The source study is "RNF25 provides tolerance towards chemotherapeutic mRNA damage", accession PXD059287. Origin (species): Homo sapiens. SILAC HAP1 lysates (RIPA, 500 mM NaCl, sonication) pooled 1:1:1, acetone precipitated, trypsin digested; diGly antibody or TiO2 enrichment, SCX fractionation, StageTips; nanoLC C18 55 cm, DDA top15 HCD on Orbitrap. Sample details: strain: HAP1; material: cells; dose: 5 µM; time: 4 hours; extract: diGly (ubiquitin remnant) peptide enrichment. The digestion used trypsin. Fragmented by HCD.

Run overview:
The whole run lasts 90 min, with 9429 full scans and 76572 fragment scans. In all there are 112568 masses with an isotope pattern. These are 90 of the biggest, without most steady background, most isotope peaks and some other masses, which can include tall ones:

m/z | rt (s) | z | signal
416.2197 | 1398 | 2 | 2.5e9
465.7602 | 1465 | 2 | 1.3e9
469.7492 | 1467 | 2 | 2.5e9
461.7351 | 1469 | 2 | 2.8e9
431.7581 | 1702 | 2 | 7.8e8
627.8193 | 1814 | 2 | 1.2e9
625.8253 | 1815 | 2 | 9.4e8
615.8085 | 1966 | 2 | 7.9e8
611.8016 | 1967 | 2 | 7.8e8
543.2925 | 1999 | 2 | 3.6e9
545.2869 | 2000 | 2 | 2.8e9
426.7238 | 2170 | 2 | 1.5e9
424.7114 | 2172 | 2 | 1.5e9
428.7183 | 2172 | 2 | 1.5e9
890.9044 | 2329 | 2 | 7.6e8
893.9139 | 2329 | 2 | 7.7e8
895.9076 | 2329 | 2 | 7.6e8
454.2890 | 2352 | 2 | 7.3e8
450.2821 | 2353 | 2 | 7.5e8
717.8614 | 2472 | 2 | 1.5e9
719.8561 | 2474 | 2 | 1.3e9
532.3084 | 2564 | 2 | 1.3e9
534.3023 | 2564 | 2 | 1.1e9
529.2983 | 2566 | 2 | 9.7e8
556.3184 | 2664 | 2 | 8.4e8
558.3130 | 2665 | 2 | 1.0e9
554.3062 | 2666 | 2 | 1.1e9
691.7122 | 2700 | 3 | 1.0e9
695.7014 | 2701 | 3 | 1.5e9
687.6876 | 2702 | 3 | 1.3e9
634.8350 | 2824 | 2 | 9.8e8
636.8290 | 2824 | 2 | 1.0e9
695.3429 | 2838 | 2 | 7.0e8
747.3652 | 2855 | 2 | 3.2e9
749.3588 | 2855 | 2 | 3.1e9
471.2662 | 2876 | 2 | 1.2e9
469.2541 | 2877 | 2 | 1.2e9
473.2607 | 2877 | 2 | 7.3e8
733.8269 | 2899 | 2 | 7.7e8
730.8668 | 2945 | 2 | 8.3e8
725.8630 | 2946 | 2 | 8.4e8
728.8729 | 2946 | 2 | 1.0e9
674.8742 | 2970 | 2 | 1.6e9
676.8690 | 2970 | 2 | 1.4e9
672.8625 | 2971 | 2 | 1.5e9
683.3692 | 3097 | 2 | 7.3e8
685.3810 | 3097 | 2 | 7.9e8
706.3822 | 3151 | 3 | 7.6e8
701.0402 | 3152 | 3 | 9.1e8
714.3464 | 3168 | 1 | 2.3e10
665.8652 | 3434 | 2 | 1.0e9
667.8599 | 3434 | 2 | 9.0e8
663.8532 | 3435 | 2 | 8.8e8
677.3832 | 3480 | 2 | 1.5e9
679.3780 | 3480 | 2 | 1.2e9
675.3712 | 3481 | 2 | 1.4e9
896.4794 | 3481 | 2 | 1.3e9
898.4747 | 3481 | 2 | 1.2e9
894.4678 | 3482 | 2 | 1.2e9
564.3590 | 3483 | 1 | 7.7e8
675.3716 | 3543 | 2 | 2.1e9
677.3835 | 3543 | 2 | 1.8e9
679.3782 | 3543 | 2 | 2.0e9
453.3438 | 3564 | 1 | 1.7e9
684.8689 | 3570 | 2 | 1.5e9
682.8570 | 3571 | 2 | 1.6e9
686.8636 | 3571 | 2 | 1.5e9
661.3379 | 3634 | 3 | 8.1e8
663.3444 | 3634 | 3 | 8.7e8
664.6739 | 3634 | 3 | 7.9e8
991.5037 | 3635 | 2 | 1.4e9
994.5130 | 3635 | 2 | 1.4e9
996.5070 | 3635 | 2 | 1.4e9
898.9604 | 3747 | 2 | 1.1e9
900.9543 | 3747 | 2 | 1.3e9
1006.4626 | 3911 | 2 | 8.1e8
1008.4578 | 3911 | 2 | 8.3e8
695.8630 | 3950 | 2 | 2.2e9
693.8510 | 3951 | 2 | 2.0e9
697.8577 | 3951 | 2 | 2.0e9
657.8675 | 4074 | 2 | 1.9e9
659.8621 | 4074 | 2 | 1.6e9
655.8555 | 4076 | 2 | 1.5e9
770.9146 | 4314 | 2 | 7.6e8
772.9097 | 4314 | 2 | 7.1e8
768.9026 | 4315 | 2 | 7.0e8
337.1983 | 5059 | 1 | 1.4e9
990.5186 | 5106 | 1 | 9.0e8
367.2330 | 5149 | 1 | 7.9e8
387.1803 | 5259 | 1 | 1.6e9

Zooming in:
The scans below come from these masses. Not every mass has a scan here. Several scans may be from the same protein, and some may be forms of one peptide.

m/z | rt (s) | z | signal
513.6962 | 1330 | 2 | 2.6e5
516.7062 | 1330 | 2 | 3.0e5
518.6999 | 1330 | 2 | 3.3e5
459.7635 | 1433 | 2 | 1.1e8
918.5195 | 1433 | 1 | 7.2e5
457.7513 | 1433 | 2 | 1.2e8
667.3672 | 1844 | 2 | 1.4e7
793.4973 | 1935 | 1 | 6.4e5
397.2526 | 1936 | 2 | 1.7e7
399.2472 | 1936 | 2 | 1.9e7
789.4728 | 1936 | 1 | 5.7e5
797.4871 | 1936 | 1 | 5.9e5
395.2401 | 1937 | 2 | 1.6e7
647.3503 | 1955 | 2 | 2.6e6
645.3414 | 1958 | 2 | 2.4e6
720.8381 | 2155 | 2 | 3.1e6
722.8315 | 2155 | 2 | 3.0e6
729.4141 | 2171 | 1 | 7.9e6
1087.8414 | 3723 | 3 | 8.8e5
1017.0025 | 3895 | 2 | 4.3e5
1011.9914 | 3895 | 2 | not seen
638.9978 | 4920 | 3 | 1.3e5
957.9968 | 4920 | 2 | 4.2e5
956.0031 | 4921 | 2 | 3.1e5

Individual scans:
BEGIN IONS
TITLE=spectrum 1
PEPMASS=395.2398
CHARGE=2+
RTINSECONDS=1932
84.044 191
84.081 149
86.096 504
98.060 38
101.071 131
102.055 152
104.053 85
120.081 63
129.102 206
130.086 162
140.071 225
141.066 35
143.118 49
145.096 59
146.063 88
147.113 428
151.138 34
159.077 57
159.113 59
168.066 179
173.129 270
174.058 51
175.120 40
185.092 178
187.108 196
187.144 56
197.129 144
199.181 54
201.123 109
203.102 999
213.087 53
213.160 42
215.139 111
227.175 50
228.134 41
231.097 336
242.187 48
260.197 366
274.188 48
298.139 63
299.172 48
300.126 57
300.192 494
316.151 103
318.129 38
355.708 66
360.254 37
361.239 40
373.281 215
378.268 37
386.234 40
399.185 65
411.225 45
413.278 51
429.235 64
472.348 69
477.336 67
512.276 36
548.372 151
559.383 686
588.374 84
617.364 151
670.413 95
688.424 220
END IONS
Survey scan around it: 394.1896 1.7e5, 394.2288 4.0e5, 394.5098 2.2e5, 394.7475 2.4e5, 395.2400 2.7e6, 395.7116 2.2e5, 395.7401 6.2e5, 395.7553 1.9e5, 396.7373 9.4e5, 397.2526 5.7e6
Fragment ions: 147.113 is y1, 260.197 is y2, 373.281 is y3, 472.348 is y4, 559.383 is y5, 688.424 is y6, 231.097 is b2, 318.129 is b3, 129.102 is y1-H2O, 130.086 is y1-NH3, 242.187 is y2-H2O, 670.413 is y6-H2O, 213.087 is b2-H2O, 399.185 is b4-H2O, 512.276 is b5-H2O, 203.102 is a2, 386.234 is precursor-H2O++, 159.113 is internal SV-CO, 187.108 is internal SV, 199.181 is internal LI-CO, 213.160 is internal VL, 227.175 is internal LI, 298.139 is internal ESV-H2O, 300.192 is internal SVL, 316.151 is internal ESV, 413.278 is internal SVLI, 429.235 is internal ESVL, 84.044 is Imm-E-H2O, 84.081 is Imm-K-NH3, 86.096 is Imm-L/I, 102.055 is Imm-E
Top hit: TESVLIK (prob. 99%)

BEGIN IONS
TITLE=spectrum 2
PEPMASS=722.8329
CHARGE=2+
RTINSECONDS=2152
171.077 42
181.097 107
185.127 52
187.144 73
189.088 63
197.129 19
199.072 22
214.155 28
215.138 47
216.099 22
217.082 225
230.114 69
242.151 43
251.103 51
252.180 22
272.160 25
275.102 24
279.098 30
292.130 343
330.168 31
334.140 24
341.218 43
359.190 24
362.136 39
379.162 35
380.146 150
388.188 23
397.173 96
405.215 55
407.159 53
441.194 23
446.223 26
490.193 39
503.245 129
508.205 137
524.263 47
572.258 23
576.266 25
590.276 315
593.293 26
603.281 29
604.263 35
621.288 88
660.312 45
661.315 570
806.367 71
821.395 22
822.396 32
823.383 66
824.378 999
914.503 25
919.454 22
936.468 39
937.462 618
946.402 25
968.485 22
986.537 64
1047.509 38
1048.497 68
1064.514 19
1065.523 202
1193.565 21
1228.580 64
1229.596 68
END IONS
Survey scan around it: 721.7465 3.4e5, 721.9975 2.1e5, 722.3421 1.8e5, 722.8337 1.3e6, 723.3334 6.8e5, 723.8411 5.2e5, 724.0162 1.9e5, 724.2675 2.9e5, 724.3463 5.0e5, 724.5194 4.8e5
Fragment ions: 185.127 is y1, 272.160 is y2, 359.190 is y3, 446.223 is y4, 503.245 is y5, 590.276 is y6, 661.315 is y7, 824.378 is y8, 937.462 is y9, 1065.523 is y10, 1228.580 is y11, 217.082 is b2, 380.146 is b3, 508.205 is b4, 621.288 is b5, 806.367 is y8-H2O, 919.454 is y9-H2O, 1047.509 is y10-H2O, 1048.497 is y10-NH3, 524.263 is y10-H2O++, 199.072 is b2-H2O, 362.136 is b3-H2O, 490.193 is b4-H2O, 603.281 is b5-H2O, 604.263 is b5-NH3, 189.088 is a2, 593.293 is a5, 214.155 is internal QL-CO, 216.099 is internal ASG, 242.151 is internal QL, 251.103 is internal DY-CO, 279.098 is internal DY, 292.130 is internal YQ, 379.162 is internal YASG, 405.215 is internal YQL, 407.159 is internal DYQ
Top hit: TDYQLYASGSSSR[Label:13C(6)15N(4)] (prob. 99%)

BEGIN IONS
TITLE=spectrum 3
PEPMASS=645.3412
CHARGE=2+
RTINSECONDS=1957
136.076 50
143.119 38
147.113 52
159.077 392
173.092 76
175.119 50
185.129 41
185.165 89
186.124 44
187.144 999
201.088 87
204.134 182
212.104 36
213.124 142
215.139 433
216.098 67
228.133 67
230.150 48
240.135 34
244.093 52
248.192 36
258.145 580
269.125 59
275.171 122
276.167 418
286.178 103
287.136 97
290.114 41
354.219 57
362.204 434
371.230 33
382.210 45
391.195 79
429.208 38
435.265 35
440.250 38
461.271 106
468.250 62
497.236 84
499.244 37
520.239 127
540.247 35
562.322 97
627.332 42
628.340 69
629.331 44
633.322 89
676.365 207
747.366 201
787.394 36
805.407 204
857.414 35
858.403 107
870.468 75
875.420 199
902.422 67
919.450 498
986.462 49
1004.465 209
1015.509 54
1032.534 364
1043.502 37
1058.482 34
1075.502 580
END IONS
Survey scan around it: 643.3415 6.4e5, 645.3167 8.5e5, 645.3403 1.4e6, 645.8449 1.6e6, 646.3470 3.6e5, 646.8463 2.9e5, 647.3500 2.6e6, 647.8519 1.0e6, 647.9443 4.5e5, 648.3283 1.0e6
Fragment ions: 147.113 is y1, 204.134 is y2, 275.171 is y3, 362.204 is y4, 461.271 is y5, 562.322 is y6, 676.365 is y7, 805.407 is y8, 919.450 is y9, 1032.534 is y10, 159.077 is b2, 258.145 is b3, 371.230 is b4, 1015.509 is b10, 186.124 is y2-H2O, 787.394 is y8-H2O, 902.422 is y9-NH3, 240.135 is b3-H2O, 468.250 is b5-NH3, 230.150 is a3, 216.098 is internal SAG
Top hit: TGVLNENTVSAGK (prob. 99%)
Another precursor seems to contribute: TLAEQNLEDTR/2 at m/z 645.32, with 175.119 is y1, 215.139 is b2, 276.167 is y2, 286.178 is b3, 391.195 is y3, 520.239 is y4, 633.322 is y5, 747.366 is y6, 875.420 is y7, 1004.465 is y8, 1075.502 is y9

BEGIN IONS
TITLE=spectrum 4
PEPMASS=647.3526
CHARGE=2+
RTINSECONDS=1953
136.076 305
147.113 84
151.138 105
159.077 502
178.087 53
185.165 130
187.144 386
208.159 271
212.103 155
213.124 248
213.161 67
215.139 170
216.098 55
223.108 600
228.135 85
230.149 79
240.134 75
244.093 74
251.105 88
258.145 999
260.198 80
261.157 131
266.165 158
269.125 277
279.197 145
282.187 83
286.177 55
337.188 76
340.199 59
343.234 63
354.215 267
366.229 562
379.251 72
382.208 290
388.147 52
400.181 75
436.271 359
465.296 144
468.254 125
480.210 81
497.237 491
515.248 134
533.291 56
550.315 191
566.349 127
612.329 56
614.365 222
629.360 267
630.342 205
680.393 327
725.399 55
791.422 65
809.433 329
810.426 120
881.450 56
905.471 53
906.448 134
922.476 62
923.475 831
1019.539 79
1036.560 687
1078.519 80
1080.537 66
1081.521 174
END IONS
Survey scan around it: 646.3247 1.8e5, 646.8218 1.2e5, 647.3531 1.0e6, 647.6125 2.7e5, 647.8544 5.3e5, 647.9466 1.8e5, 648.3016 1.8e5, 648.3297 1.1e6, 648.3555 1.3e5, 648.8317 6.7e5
Compared with scan 3, the neutral mass is about 4.02 Da heavier. The peaks in common include scan 3's b2 and b3. Moved by the same mass: scan 3's y1 to 151.138, y2 to 208.159, y3 to 279.197, y4 to 366.229, y5 to 465.296.
Fragment ions: 151.138 is y1, 208.159 is y2, 279.197 is y3, 366.229 is y4, 465.296 is y5, 566.349 is y6, 680.393 is y7, 809.433 is y8, 923.475 is y9, 1036.560 is y10, 159.077 is b2, 258.145 is b3, 791.422 is y8-H2O, 905.471 is y9-H2O, 906.448 is y9-NH3, 1019.539 is y10-NH3, 240.134 is b3-H2O, 230.149 is a3, 185.165 is internal VL-CO, 213.161 is internal VL, 216.098 is internal NT, 228.135 is internal LN, 244.093 is internal NE
Top hit: TGVLNENTVSAGK[Label:2H(4)] (prob. 99%)

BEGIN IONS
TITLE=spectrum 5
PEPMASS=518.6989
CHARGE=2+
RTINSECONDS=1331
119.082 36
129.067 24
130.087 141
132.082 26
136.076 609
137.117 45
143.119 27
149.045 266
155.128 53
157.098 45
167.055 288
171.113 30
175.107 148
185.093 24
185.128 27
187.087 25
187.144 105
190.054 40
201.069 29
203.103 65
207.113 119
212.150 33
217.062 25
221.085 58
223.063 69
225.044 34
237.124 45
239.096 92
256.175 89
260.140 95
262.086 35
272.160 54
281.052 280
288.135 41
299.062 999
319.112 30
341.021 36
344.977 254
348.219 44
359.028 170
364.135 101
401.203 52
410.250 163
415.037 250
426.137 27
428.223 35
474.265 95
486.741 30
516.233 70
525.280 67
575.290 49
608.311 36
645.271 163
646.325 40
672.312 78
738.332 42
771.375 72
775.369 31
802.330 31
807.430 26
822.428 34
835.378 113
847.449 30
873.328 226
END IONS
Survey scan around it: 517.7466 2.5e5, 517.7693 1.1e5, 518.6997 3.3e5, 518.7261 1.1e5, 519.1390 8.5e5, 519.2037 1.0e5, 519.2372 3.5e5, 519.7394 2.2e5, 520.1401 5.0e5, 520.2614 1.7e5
Fragment ions: 185.128 is y1, 272.160 is y2, 401.203 is y3, 516.233 is y4, 645.271 is y5, 873.328 is y6, 364.135 is a2, 136.076 is Imm-Y
Top hit: YC[+125.0477]EDESR[+10.0083] (prob. 90%)

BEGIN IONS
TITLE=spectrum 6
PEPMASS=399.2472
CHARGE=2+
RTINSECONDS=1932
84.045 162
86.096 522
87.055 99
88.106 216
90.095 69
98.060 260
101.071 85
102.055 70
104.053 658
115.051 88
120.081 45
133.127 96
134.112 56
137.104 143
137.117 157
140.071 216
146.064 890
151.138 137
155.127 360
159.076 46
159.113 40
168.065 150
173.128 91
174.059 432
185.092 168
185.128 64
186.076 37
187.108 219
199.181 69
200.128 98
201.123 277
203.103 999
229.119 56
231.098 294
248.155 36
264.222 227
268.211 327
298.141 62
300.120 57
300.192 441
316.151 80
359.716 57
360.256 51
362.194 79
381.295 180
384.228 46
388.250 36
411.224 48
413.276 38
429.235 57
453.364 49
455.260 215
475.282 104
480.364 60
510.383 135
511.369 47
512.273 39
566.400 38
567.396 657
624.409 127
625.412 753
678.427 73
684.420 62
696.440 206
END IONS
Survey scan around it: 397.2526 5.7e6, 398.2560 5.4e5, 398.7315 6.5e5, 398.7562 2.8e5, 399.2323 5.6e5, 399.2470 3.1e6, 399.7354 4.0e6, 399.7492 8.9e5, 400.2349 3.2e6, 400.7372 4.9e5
Against scan 1, the neutral mass is about 8.01 Da heavier. Recurring here: scan 1's b2. Shifted by that mass: scan 1's y1 to 155.127, y2 to 268.211, y3 to 381.295, y4 to 480.364, y5 to 567.396.
Fragment ions: 155.127 is y1, 268.211 is y2, 381.295 is y3, 480.364 is y4, 567.396 is y5, 696.440 is y6, 231.098 is b2, 137.117 is y1-H2O, 678.427 is y6-H2O, 300.120 is b3-H2O, 512.273 is b5-H2O, 203.103 is a2, 298.141 is internal ESV-H2O, 300.192 is internal SVL, 316.151 is internal ESV, 413.276 is internal SVLI, 429.235 is internal ESVL, 84.045 is Imm-E-H2O, 86.096 is Imm-L/I, 102.055 is Imm-E
Top hit: TESVLIK[Label:13C(6)15N(2)] (prob. 99%)

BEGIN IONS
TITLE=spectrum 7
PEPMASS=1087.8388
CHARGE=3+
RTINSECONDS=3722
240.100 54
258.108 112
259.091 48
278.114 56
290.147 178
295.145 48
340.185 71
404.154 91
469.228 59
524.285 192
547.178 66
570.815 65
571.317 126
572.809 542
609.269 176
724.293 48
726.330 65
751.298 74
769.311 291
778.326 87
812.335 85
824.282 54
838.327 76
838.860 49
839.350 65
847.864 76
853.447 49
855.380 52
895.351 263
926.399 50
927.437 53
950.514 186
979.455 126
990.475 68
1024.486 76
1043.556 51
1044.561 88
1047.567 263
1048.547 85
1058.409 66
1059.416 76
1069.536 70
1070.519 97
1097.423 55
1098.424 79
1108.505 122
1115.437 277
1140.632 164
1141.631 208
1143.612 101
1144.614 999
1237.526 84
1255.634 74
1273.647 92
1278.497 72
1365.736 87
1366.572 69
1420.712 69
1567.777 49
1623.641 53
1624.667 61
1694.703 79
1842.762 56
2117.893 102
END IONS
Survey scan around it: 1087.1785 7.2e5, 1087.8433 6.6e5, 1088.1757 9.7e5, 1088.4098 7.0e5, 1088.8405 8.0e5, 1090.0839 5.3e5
Fragment ions: 853.447 is y8, 950.514 is y9, 1047.567 is y10, 524.285 is y10++, 1144.614 is y11, 572.809 is y11++, 1273.647 is y12, 1420.712 is y13, 1567.777 is y14, 769.311 is b7, 979.455 is b9, 1108.505 is b10, 1237.526 is b11, 1366.572 is b12, 812.335 is b14++, 1694.703 is b15, 847.864 is b15++, 2117.893 is b18, 1255.634 is y12-H2O, 751.298 is b7-H2O, 838.860 is b15-H2O++, 839.350 is b15-NH3++, 240.100 is internal EQ-H2O, 258.108 is internal EQ, 259.091 is internal EE, 295.145 is internal FF, 340.185 is internal EPI, 469.228 is internal EPIE, 726.330 is internal PIEEEQ
Top hit: TAHNDTEPIEEEQEAFFEPPPGQGEDVLK[Label:13C(6)15N(2)] (prob. 90%)

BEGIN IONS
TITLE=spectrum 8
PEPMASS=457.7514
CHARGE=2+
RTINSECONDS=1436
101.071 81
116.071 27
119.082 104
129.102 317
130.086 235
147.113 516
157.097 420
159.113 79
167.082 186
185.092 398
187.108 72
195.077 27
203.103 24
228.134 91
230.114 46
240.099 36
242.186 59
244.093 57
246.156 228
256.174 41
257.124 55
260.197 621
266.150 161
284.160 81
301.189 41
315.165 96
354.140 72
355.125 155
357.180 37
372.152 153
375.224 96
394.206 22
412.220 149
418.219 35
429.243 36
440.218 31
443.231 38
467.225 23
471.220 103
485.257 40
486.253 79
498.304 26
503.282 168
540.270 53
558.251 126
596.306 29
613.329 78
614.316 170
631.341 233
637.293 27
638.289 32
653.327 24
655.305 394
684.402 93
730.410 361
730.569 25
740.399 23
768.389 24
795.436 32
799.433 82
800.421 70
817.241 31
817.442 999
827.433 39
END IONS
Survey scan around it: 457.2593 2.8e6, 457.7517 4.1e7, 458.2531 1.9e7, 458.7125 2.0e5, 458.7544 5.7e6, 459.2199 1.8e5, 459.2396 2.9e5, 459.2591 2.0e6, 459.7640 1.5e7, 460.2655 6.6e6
Fragment ions: 147.113 is y1, 260.197 is y2, 375.224 is y3, 503.282 is y4, 315.165 is b3, 412.220 is b4, 655.305 is b6, 768.389 is b7, 129.102 is y1-H2O, 130.086 is y1-NH3, 242.186 is y2-H2O, 486.253 is y4-NH3, 394.206 is b4-H2O, 637.293 is b6-H2O, 740.399 is a7, 357.180 is internal QDI, 101.071 is Imm-Q
Top hit: SLNPQDIK (prob. 75%); or PSVAPATGSK (prob. 10%)
Another sequence also explains some of the peaks.

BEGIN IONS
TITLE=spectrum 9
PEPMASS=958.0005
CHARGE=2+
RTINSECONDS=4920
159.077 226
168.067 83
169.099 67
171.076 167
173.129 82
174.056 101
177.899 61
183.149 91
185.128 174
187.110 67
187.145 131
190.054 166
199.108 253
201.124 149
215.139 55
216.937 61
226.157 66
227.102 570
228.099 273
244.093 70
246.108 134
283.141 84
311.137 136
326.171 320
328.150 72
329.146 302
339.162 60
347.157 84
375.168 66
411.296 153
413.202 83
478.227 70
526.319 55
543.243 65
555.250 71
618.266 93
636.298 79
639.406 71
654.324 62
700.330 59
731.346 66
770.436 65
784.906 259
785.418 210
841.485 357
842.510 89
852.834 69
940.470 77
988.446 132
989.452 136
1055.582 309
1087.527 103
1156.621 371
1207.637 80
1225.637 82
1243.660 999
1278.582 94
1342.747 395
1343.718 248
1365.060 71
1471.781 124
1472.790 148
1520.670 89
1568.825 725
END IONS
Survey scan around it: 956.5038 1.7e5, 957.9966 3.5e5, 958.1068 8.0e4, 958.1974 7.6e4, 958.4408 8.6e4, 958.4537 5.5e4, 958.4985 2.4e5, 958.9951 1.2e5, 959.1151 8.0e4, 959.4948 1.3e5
Fragment ions: 185.128 is y1, 411.296 is y3, 526.319 is y4, 639.406 is y5, 841.485 is y7, 1055.582 is y9, 1156.621 is y10, 1243.660 is y11, 1471.781 is y13, 1568.825 is y14, 159.077 is b2, 246.108 is b3, 347.157 is b4, 228.099 is b3-H2O, 329.146 is b4-H2O, 169.099 is internal VS-H2O, 173.129 is internal TV-CO, 187.110 is internal VS, 199.108 is internal TP, 201.124 is internal TV, 227.102 is internal PE, 326.171 is internal PEV, 328.150 is internal TPE, 413.202 is internal PEVS, 1472.790 is y13 isotope
Top hit: TGSTPEVSTVDAMLDLIR[Label:13C(6)15N(4)] (prob. 90%)

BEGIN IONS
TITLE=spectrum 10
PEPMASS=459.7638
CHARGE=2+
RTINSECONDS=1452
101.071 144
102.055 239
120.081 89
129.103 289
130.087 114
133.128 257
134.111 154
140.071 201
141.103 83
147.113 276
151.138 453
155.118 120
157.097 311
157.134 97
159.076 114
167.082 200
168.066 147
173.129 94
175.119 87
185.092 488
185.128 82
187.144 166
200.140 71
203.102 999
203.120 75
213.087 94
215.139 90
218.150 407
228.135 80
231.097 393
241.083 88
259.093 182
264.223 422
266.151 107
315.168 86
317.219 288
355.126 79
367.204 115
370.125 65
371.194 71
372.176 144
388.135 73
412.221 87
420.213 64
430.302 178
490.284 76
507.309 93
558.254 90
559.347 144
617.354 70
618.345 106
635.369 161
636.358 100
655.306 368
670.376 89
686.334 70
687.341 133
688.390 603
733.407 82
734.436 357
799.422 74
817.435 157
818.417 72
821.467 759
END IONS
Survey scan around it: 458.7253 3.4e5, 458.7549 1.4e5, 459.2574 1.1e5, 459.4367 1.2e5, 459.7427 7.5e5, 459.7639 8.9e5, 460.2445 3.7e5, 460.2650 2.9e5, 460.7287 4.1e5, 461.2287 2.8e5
Fragment ions: 151.138 is y1, 264.223 is y2, 507.309 is y4, 315.168 is b3, 412.221 is b4, 655.306 is b6, 133.128 is y1-H2O, 134.111 is y1-NH3, 490.284 is y4-NH3, 173.129 is a2, 101.071 is Imm-Q
Top hit: SLNPQDIK[Label:2H(4)] (prob. 95%)

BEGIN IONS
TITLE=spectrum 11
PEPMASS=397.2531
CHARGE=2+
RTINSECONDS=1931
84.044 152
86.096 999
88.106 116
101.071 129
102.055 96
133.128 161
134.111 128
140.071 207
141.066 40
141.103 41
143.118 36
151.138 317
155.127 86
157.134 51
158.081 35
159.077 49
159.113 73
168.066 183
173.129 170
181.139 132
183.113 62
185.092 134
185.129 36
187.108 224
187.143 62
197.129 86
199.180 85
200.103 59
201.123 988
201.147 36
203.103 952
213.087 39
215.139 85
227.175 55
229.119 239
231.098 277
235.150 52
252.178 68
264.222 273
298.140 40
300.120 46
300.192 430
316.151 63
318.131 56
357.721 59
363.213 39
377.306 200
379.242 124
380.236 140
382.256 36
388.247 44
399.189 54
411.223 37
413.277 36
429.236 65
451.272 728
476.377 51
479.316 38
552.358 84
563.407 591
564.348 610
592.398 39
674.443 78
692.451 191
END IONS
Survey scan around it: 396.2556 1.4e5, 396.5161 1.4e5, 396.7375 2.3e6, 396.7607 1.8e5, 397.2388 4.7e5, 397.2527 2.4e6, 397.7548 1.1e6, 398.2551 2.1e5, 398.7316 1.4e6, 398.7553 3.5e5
Against scan 1, this peptide measures about 4.03 Da heavier. Shared peaks include scan 1's b2 and b3. Shifted by that mass: that scan's y1 to 151.138, y2 to 264.222, y3 to 377.306, y4 to 476.377, y5 to 563.407.
Fragment ions: 151.138 is y1, 264.222 is y2, 377.306 is y3, 476.377 is y4, 563.407 is y5, 692.451 is y6, 231.098 is b2, 318.131 is b3, 133.128 is y1-H2O, 134.111 is y1-NH3, 674.443 is y6-H2O, 213.087 is b2-H2O, 300.120 is b3-H2O, 399.189 is b4-H2O, 203.103 is a2, 388.247 is precursor-H2O++, 298.140 is internal ESV-H2O, 300.192 is internal SVL, 316.151 is internal ESV, 413.277 is internal SVLI, 429.236 is internal ESVL, 84.044 is Imm-E-H2O, 86.096 is Imm-L/I, 102.055 is Imm-E
Top hit: TESVLIK[Label:2H(4)] (prob. 99%)

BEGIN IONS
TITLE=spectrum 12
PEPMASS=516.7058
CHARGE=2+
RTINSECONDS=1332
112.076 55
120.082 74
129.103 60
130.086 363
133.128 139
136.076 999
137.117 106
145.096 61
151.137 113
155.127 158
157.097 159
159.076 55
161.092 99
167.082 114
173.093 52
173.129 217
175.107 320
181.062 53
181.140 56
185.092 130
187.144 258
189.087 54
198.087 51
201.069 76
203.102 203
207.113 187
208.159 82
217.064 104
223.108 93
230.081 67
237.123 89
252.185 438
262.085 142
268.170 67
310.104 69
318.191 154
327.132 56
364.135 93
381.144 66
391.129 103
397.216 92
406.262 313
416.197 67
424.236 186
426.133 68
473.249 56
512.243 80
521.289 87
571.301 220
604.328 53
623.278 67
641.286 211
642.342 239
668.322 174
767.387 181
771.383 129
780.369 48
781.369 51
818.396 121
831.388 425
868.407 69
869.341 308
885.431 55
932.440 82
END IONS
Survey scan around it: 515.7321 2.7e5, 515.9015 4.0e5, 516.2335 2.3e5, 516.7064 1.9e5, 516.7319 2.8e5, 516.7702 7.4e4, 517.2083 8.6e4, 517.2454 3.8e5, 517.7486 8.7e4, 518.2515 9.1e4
Compared with scan 5, the neutral mass is about 3.99 Da lighter. Moved by the same mass: that scan's y1 to 181.140, y2 to 268.170, y3 to 397.216, y4 to 512.243, y5 to 641.286.
Fragment ions: 181.140 is y1, 268.170 is y2, 397.216 is y3, 512.243 is y4, 641.286 is y5, 869.341 is y6, 623.278 is y5-H2O, 364.135 is a2, 136.076 is Imm-Y
Top hit: YC[+125.0477]EDESR[+6.0201] (prob. 90%)

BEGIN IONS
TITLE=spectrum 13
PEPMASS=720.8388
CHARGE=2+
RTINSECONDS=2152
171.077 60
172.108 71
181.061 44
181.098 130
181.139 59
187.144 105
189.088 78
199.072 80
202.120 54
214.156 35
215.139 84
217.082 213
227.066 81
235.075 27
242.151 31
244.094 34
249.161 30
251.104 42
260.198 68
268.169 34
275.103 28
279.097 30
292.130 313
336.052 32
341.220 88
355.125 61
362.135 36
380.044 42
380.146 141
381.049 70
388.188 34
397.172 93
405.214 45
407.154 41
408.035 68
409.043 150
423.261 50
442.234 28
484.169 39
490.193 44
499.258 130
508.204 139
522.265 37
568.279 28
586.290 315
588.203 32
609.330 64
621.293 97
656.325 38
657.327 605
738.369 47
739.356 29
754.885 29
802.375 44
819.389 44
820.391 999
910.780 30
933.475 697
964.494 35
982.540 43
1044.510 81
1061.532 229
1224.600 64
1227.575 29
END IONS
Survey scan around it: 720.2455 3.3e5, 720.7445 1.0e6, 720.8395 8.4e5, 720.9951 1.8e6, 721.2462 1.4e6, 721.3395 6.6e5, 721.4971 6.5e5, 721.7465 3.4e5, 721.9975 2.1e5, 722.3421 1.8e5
Against scan 2, the neutral mass is about 3.99 Da lighter. Shared peaks include scan 2's b2, b3, b4 and b5. Moved by the same mass: that scan's y1 to 181.139, y2 to 268.169, y4 to 442.234, y5 to 499.258, y6 to 586.290.
Fragment ions: 181.139 is y1, 268.169 is y2, 442.234 is y4, 499.258 is y5, 586.290 is y6, 657.327 is y7, 820.391 is y8, 933.475 is y9, 1061.532 is y10, 1224.600 is y11, 217.082 is b2, 380.146 is b3, 508.204 is b4, 621.293 is b5, 568.279 is y6-H2O, 802.375 is y8-H2O, 1044.510 is y10-NH3, 522.265 is y10-H2O++, 199.072 is b2-H2O, 362.135 is b3-H2O, 490.193 is b4-H2O, 189.088 is a2, 214.156 is internal QL-CO, 242.151 is internal QL, 251.104 is internal DY-CO, 279.097 is internal DY, 292.130 is internal YQ, 405.214 is internal YQL, 407.154 is internal DYQ
Top hit: TDYQLYASGSSSR[Label:13C(6)] (prob. 99%)

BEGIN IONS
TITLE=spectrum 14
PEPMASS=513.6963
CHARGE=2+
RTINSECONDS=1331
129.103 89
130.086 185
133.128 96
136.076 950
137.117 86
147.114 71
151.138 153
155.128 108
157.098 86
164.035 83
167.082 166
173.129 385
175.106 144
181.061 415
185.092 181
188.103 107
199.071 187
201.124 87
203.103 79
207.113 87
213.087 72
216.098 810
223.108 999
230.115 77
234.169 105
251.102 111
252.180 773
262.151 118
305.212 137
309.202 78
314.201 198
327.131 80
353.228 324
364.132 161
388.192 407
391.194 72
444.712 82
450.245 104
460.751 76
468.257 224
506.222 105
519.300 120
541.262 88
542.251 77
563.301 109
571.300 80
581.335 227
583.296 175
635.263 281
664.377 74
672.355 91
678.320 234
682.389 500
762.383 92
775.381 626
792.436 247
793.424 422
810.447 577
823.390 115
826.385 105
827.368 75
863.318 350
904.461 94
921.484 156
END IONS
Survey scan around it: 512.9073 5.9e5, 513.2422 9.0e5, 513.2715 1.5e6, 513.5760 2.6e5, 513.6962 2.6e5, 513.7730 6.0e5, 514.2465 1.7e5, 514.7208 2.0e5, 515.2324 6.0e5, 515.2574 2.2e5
Compared with scan 12, the neutral mass is about 6.02 Da lighter. Moved by the same mass: scan 12's y2 to 262.151, y3 to 391.194, y4 to 506.222, y5 to 635.263, y6 to 863.318.
Fragment ions: 262.151 is y2, 391.194 is y3, 506.222 is y4, 635.263 is y5, 863.318 is y6, 364.132 is a2, 136.076 is Imm-Y
Top hit: YC[+125.0477]EDESR (prob. 85%)

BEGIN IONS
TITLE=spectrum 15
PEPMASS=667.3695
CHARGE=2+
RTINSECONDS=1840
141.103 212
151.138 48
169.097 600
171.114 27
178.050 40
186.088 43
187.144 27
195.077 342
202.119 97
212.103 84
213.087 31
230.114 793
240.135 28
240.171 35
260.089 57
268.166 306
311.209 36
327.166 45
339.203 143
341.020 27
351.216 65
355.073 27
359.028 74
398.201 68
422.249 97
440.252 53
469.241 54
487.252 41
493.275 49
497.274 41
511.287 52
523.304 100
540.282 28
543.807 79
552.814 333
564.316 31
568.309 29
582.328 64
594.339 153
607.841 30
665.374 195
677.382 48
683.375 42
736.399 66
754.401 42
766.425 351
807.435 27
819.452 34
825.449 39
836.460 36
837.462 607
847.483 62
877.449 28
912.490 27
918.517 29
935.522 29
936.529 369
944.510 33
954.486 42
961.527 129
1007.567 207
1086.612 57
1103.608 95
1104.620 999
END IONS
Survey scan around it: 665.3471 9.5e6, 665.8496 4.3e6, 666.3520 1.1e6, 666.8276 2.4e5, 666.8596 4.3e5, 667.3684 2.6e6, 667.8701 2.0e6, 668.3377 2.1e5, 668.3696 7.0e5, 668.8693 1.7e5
Fragment ions: 151.138 is y1, 351.216 is y3, 523.304 is y5, 594.339 is y6, 665.374 is y7, 766.425 is y8, 837.462 is y9, 936.529 is y10, 1007.567 is y11, 1104.620 is y12, 552.814 is y12++, 230.114 is b2, 327.166 is b3, 398.201 is b4, 497.274 is b5, 568.309 is b6, 819.452 is y9-H2O, 918.517 is y10-H2O, 1086.612 is y12-H2O, 543.807 is y12-H2O++, 607.841 is y13-H2O++, 212.103 is b2-H2O, 213.087 is b2-NH3, 202.119 is a2, 141.103 is internal PA-CO, 169.097 is internal PA, 171.114 is internal AV, 268.166 is internal PAV, 339.203 is internal PAVA, 440.252 is internal PAVAT, 511.287 is internal PAVATA
Top hit: TQPAVATAATAAEK[Label:2H(4)] (prob. 99%)

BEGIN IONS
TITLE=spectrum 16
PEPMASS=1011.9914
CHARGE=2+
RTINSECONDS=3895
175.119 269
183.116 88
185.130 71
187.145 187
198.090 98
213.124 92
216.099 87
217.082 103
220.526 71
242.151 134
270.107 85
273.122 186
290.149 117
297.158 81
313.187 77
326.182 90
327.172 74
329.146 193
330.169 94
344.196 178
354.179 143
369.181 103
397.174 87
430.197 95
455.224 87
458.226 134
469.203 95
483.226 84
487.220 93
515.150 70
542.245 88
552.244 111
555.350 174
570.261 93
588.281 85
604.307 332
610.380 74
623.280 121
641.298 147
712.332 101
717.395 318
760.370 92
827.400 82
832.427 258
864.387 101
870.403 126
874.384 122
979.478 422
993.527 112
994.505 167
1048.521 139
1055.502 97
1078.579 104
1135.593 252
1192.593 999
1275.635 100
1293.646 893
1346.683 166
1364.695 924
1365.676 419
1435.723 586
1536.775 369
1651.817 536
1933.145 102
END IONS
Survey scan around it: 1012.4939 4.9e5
Fragment ions: 175.119 is y1, 290.149 is y2, 604.307 is y5, 717.395 is y6, 832.427 is y7, 979.478 is y8, 1078.579 is y9, 1135.593 is y10, 1192.593 is y11, 1293.646 is y12, 1364.695 is y13, 1435.723 is y14, 1536.775 is y15, 1651.817 is y16, 216.099 is b3, 273.122 is b4, 487.220 is b6, 588.281 is y11-NH3++, 1275.635 is y12-H2O, 1346.683 is y13-H2O, 760.370 is y15-NH3++, 198.090 is b3-H2O, 354.179 is b5-H2O, 469.203 is b6-H2O, 570.261 is b7-H2O, 641.298 is b8-H2O, 712.332 is b9-H2O, 870.403 is b11-H2O, 217.082 is internal DT, 329.146 is internal GGVD, 430.197 is internal DISN
Top hit: GTGGVDTAATGGVFDISNLDR (prob. 99%)

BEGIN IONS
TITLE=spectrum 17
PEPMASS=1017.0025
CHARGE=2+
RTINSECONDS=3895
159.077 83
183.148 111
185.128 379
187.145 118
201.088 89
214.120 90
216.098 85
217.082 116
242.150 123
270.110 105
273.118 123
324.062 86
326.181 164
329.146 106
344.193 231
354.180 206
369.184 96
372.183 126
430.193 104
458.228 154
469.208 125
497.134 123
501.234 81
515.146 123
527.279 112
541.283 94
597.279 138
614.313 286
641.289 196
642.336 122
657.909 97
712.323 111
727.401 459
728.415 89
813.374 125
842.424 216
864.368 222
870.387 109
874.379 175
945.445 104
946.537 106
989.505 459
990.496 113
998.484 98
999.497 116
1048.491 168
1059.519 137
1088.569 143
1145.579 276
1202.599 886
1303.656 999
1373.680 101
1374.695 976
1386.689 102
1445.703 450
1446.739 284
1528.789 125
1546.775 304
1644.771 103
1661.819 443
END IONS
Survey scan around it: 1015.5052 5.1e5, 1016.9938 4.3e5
Relative to scan 16, the neutral mass is about 10.02 Da heavier. Shared peaks include that scan's b3 and b4. Moved by the same mass: that scan's y6 to 727.401, y8 to 989.505, y11 to 1202.599, y12 to 1303.656, y13 to 1374.695.
Fragment ions: 185.128 is y1, 527.279 is y4, 614.313 is y5, 727.401 is y6, 842.424 is y7, 989.505 is y8, 1088.569 is y9, 1145.579 is y10, 1202.599 is y11, 1303.656 is y12, 1374.695 is y13, 1445.703 is y14, 1546.775 is y15, 1661.819 is y16, 159.077 is b2, 216.098 is b3, 273.118 is b4, 372.183 is b5, 945.445 is b12, 597.279 is y5-NH3, 1528.789 is y15-H2O, 1644.771 is y16-NH3, 354.180 is b5-H2O, 469.208 is b6-H2O, 641.289 is b8-H2O, 712.323 is b9-H2O, 813.374 is b10-H2O, 870.387 is b11-H2O, 344.193 is a5, 214.120 is internal GGV, 217.082 is internal DT, 329.146 is internal GGVD, 430.193 is internal DISN
Top hit: GTGGVDTAATGGVFDISNLDR[Label:13C(6)15N(4)] (prob. 90%)

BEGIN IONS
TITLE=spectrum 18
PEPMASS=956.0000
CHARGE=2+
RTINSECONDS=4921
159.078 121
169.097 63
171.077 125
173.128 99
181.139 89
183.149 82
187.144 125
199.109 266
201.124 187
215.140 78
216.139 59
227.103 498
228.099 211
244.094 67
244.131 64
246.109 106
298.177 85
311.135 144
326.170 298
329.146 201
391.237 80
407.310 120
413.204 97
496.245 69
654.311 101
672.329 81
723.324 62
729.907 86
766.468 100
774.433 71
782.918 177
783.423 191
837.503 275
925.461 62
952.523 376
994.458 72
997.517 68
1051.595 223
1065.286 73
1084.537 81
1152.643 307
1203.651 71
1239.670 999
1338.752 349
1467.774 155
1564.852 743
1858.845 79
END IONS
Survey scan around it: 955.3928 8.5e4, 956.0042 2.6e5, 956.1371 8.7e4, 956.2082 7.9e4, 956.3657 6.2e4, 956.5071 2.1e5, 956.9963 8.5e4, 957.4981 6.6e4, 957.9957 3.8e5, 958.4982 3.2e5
Compared with scan 9, this peptide measures about 4.00 Da lighter. Shared peaks include that scan's b2 and b3. Moved by the same mass: that scan's y7 to 837.503, y9 to 1051.595, y10 to 1152.643, y11 to 1239.670, y13 to 1467.774.
Fragment ions: 181.139 is y1, 407.310 is y3, 766.468 is y6, 837.503 is y7, 952.523 is y8, 1051.595 is y9, 1152.643 is y10, 1239.670 is y11, 1338.752 is y12, 1467.774 is y13, 1564.852 is y14, 782.918 is y14++, 159.078 is b2, 246.109 is b3, 672.329 is b7, 228.099 is b3-H2O, 329.146 is b4-H2O, 654.311 is b7-H2O, 173.128 is internal TV-CO, 199.109 is internal TP, 201.124 is internal TV, 227.103 is internal PE, 326.170 is internal PEV, 413.204 is internal PEVS, 783.423 is y14++ isotope
Top hit: TGSTPEVSTVDAMLDLIR[Label:13C(6)] (prob. 99%)

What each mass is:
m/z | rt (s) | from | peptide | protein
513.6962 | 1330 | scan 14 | YC[+125.0477]EDESR | SYMPK
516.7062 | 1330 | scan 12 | YC[+125.0477]EDESR[+6.0201] | SYMPK
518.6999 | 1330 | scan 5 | YC[+125.0477]EDESR[+10.0083] | SYMPK
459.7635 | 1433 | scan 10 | SLNPQDIK[Label:2H(4)] | EHBP1
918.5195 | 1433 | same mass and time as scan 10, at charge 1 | SLNPQDIK[Label:2H(4)] | EHBP1
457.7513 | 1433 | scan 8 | SLNPQDIK (uncertain) | EHBP1, if the peptide is right
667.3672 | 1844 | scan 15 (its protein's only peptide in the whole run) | TQPAVATAATAAEK[Label:2H(4)] | MECP2 (rests on one peptide)
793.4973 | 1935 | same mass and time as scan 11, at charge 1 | TESVLIK[Label:2H(4)] | SYMPK
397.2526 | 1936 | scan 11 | TESVLIK[Label:2H(4)] | SYMPK
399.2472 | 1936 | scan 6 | TESVLIK[Label:13C(6)15N(2)] | SYMPK
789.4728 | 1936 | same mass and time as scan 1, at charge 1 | TESVLIK | SYMPK
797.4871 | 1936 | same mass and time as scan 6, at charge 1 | TESVLIK[Label:13C(6)15N(2)] | SYMPK
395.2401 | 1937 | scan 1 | TESVLIK | SYMPK
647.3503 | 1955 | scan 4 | TGVLNENTVSAGK[Label:2H(4)] | EHBP1
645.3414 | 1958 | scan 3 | TGVLNENTVSAGK | EHBP1
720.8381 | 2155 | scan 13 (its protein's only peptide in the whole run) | TDYQLYASGSSSR[Label:13C(6)] | TAF5L (rests on one peptide)
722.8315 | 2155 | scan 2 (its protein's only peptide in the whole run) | TDYQLYASGSSSR[Label:13C(6)15N(4)] | TAF5L (rests on one peptide)
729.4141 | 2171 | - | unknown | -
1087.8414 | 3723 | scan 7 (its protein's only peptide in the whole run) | TAHNDTEPIEEEQEAFFEPPPGQGEDVLK[Label:13C(6)15N(2)] | ZNF143 (rests on one peptide)
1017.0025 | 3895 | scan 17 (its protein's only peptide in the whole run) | GTGGVDTAATGGVFDISNLDR[Label:13C(6)15N(4)] | CKMT1A (rests on one peptide)
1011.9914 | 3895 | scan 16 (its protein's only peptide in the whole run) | GTGGVDTAATGGVFDISNLDR | CKMT1A (rests on one peptide)
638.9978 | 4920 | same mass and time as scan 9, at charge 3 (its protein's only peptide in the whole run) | TGSTPEVSTVDAMLDLIR[Label:13C(6)15N(4)] | SLC1A1 (rests on one peptide)
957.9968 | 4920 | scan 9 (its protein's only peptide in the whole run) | TGSTPEVSTVDAMLDLIR[Label:13C(6)15N(4)] | SLC1A1 (rests on one peptide)
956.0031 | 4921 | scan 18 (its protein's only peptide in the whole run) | TGSTPEVSTVDAMLDLIR[Label:13C(6)] | SLC1A1 (rests on one peptide)

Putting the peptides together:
- Scans 1, 5, 6, 11, 12 and 14: 2 peptides of Symplekin (SYMPK, Q92797). These scans cover residues 484-490 and 685-691 of its 1274 residues.
- Scans 3, 4 and 10: 2 peptides of EH domain-binding protein 1 (EHBP1, Q8NDI1). These scans cover residues 411-423 and 494-501 of its 1231 residues. Scan 8 may belong here too.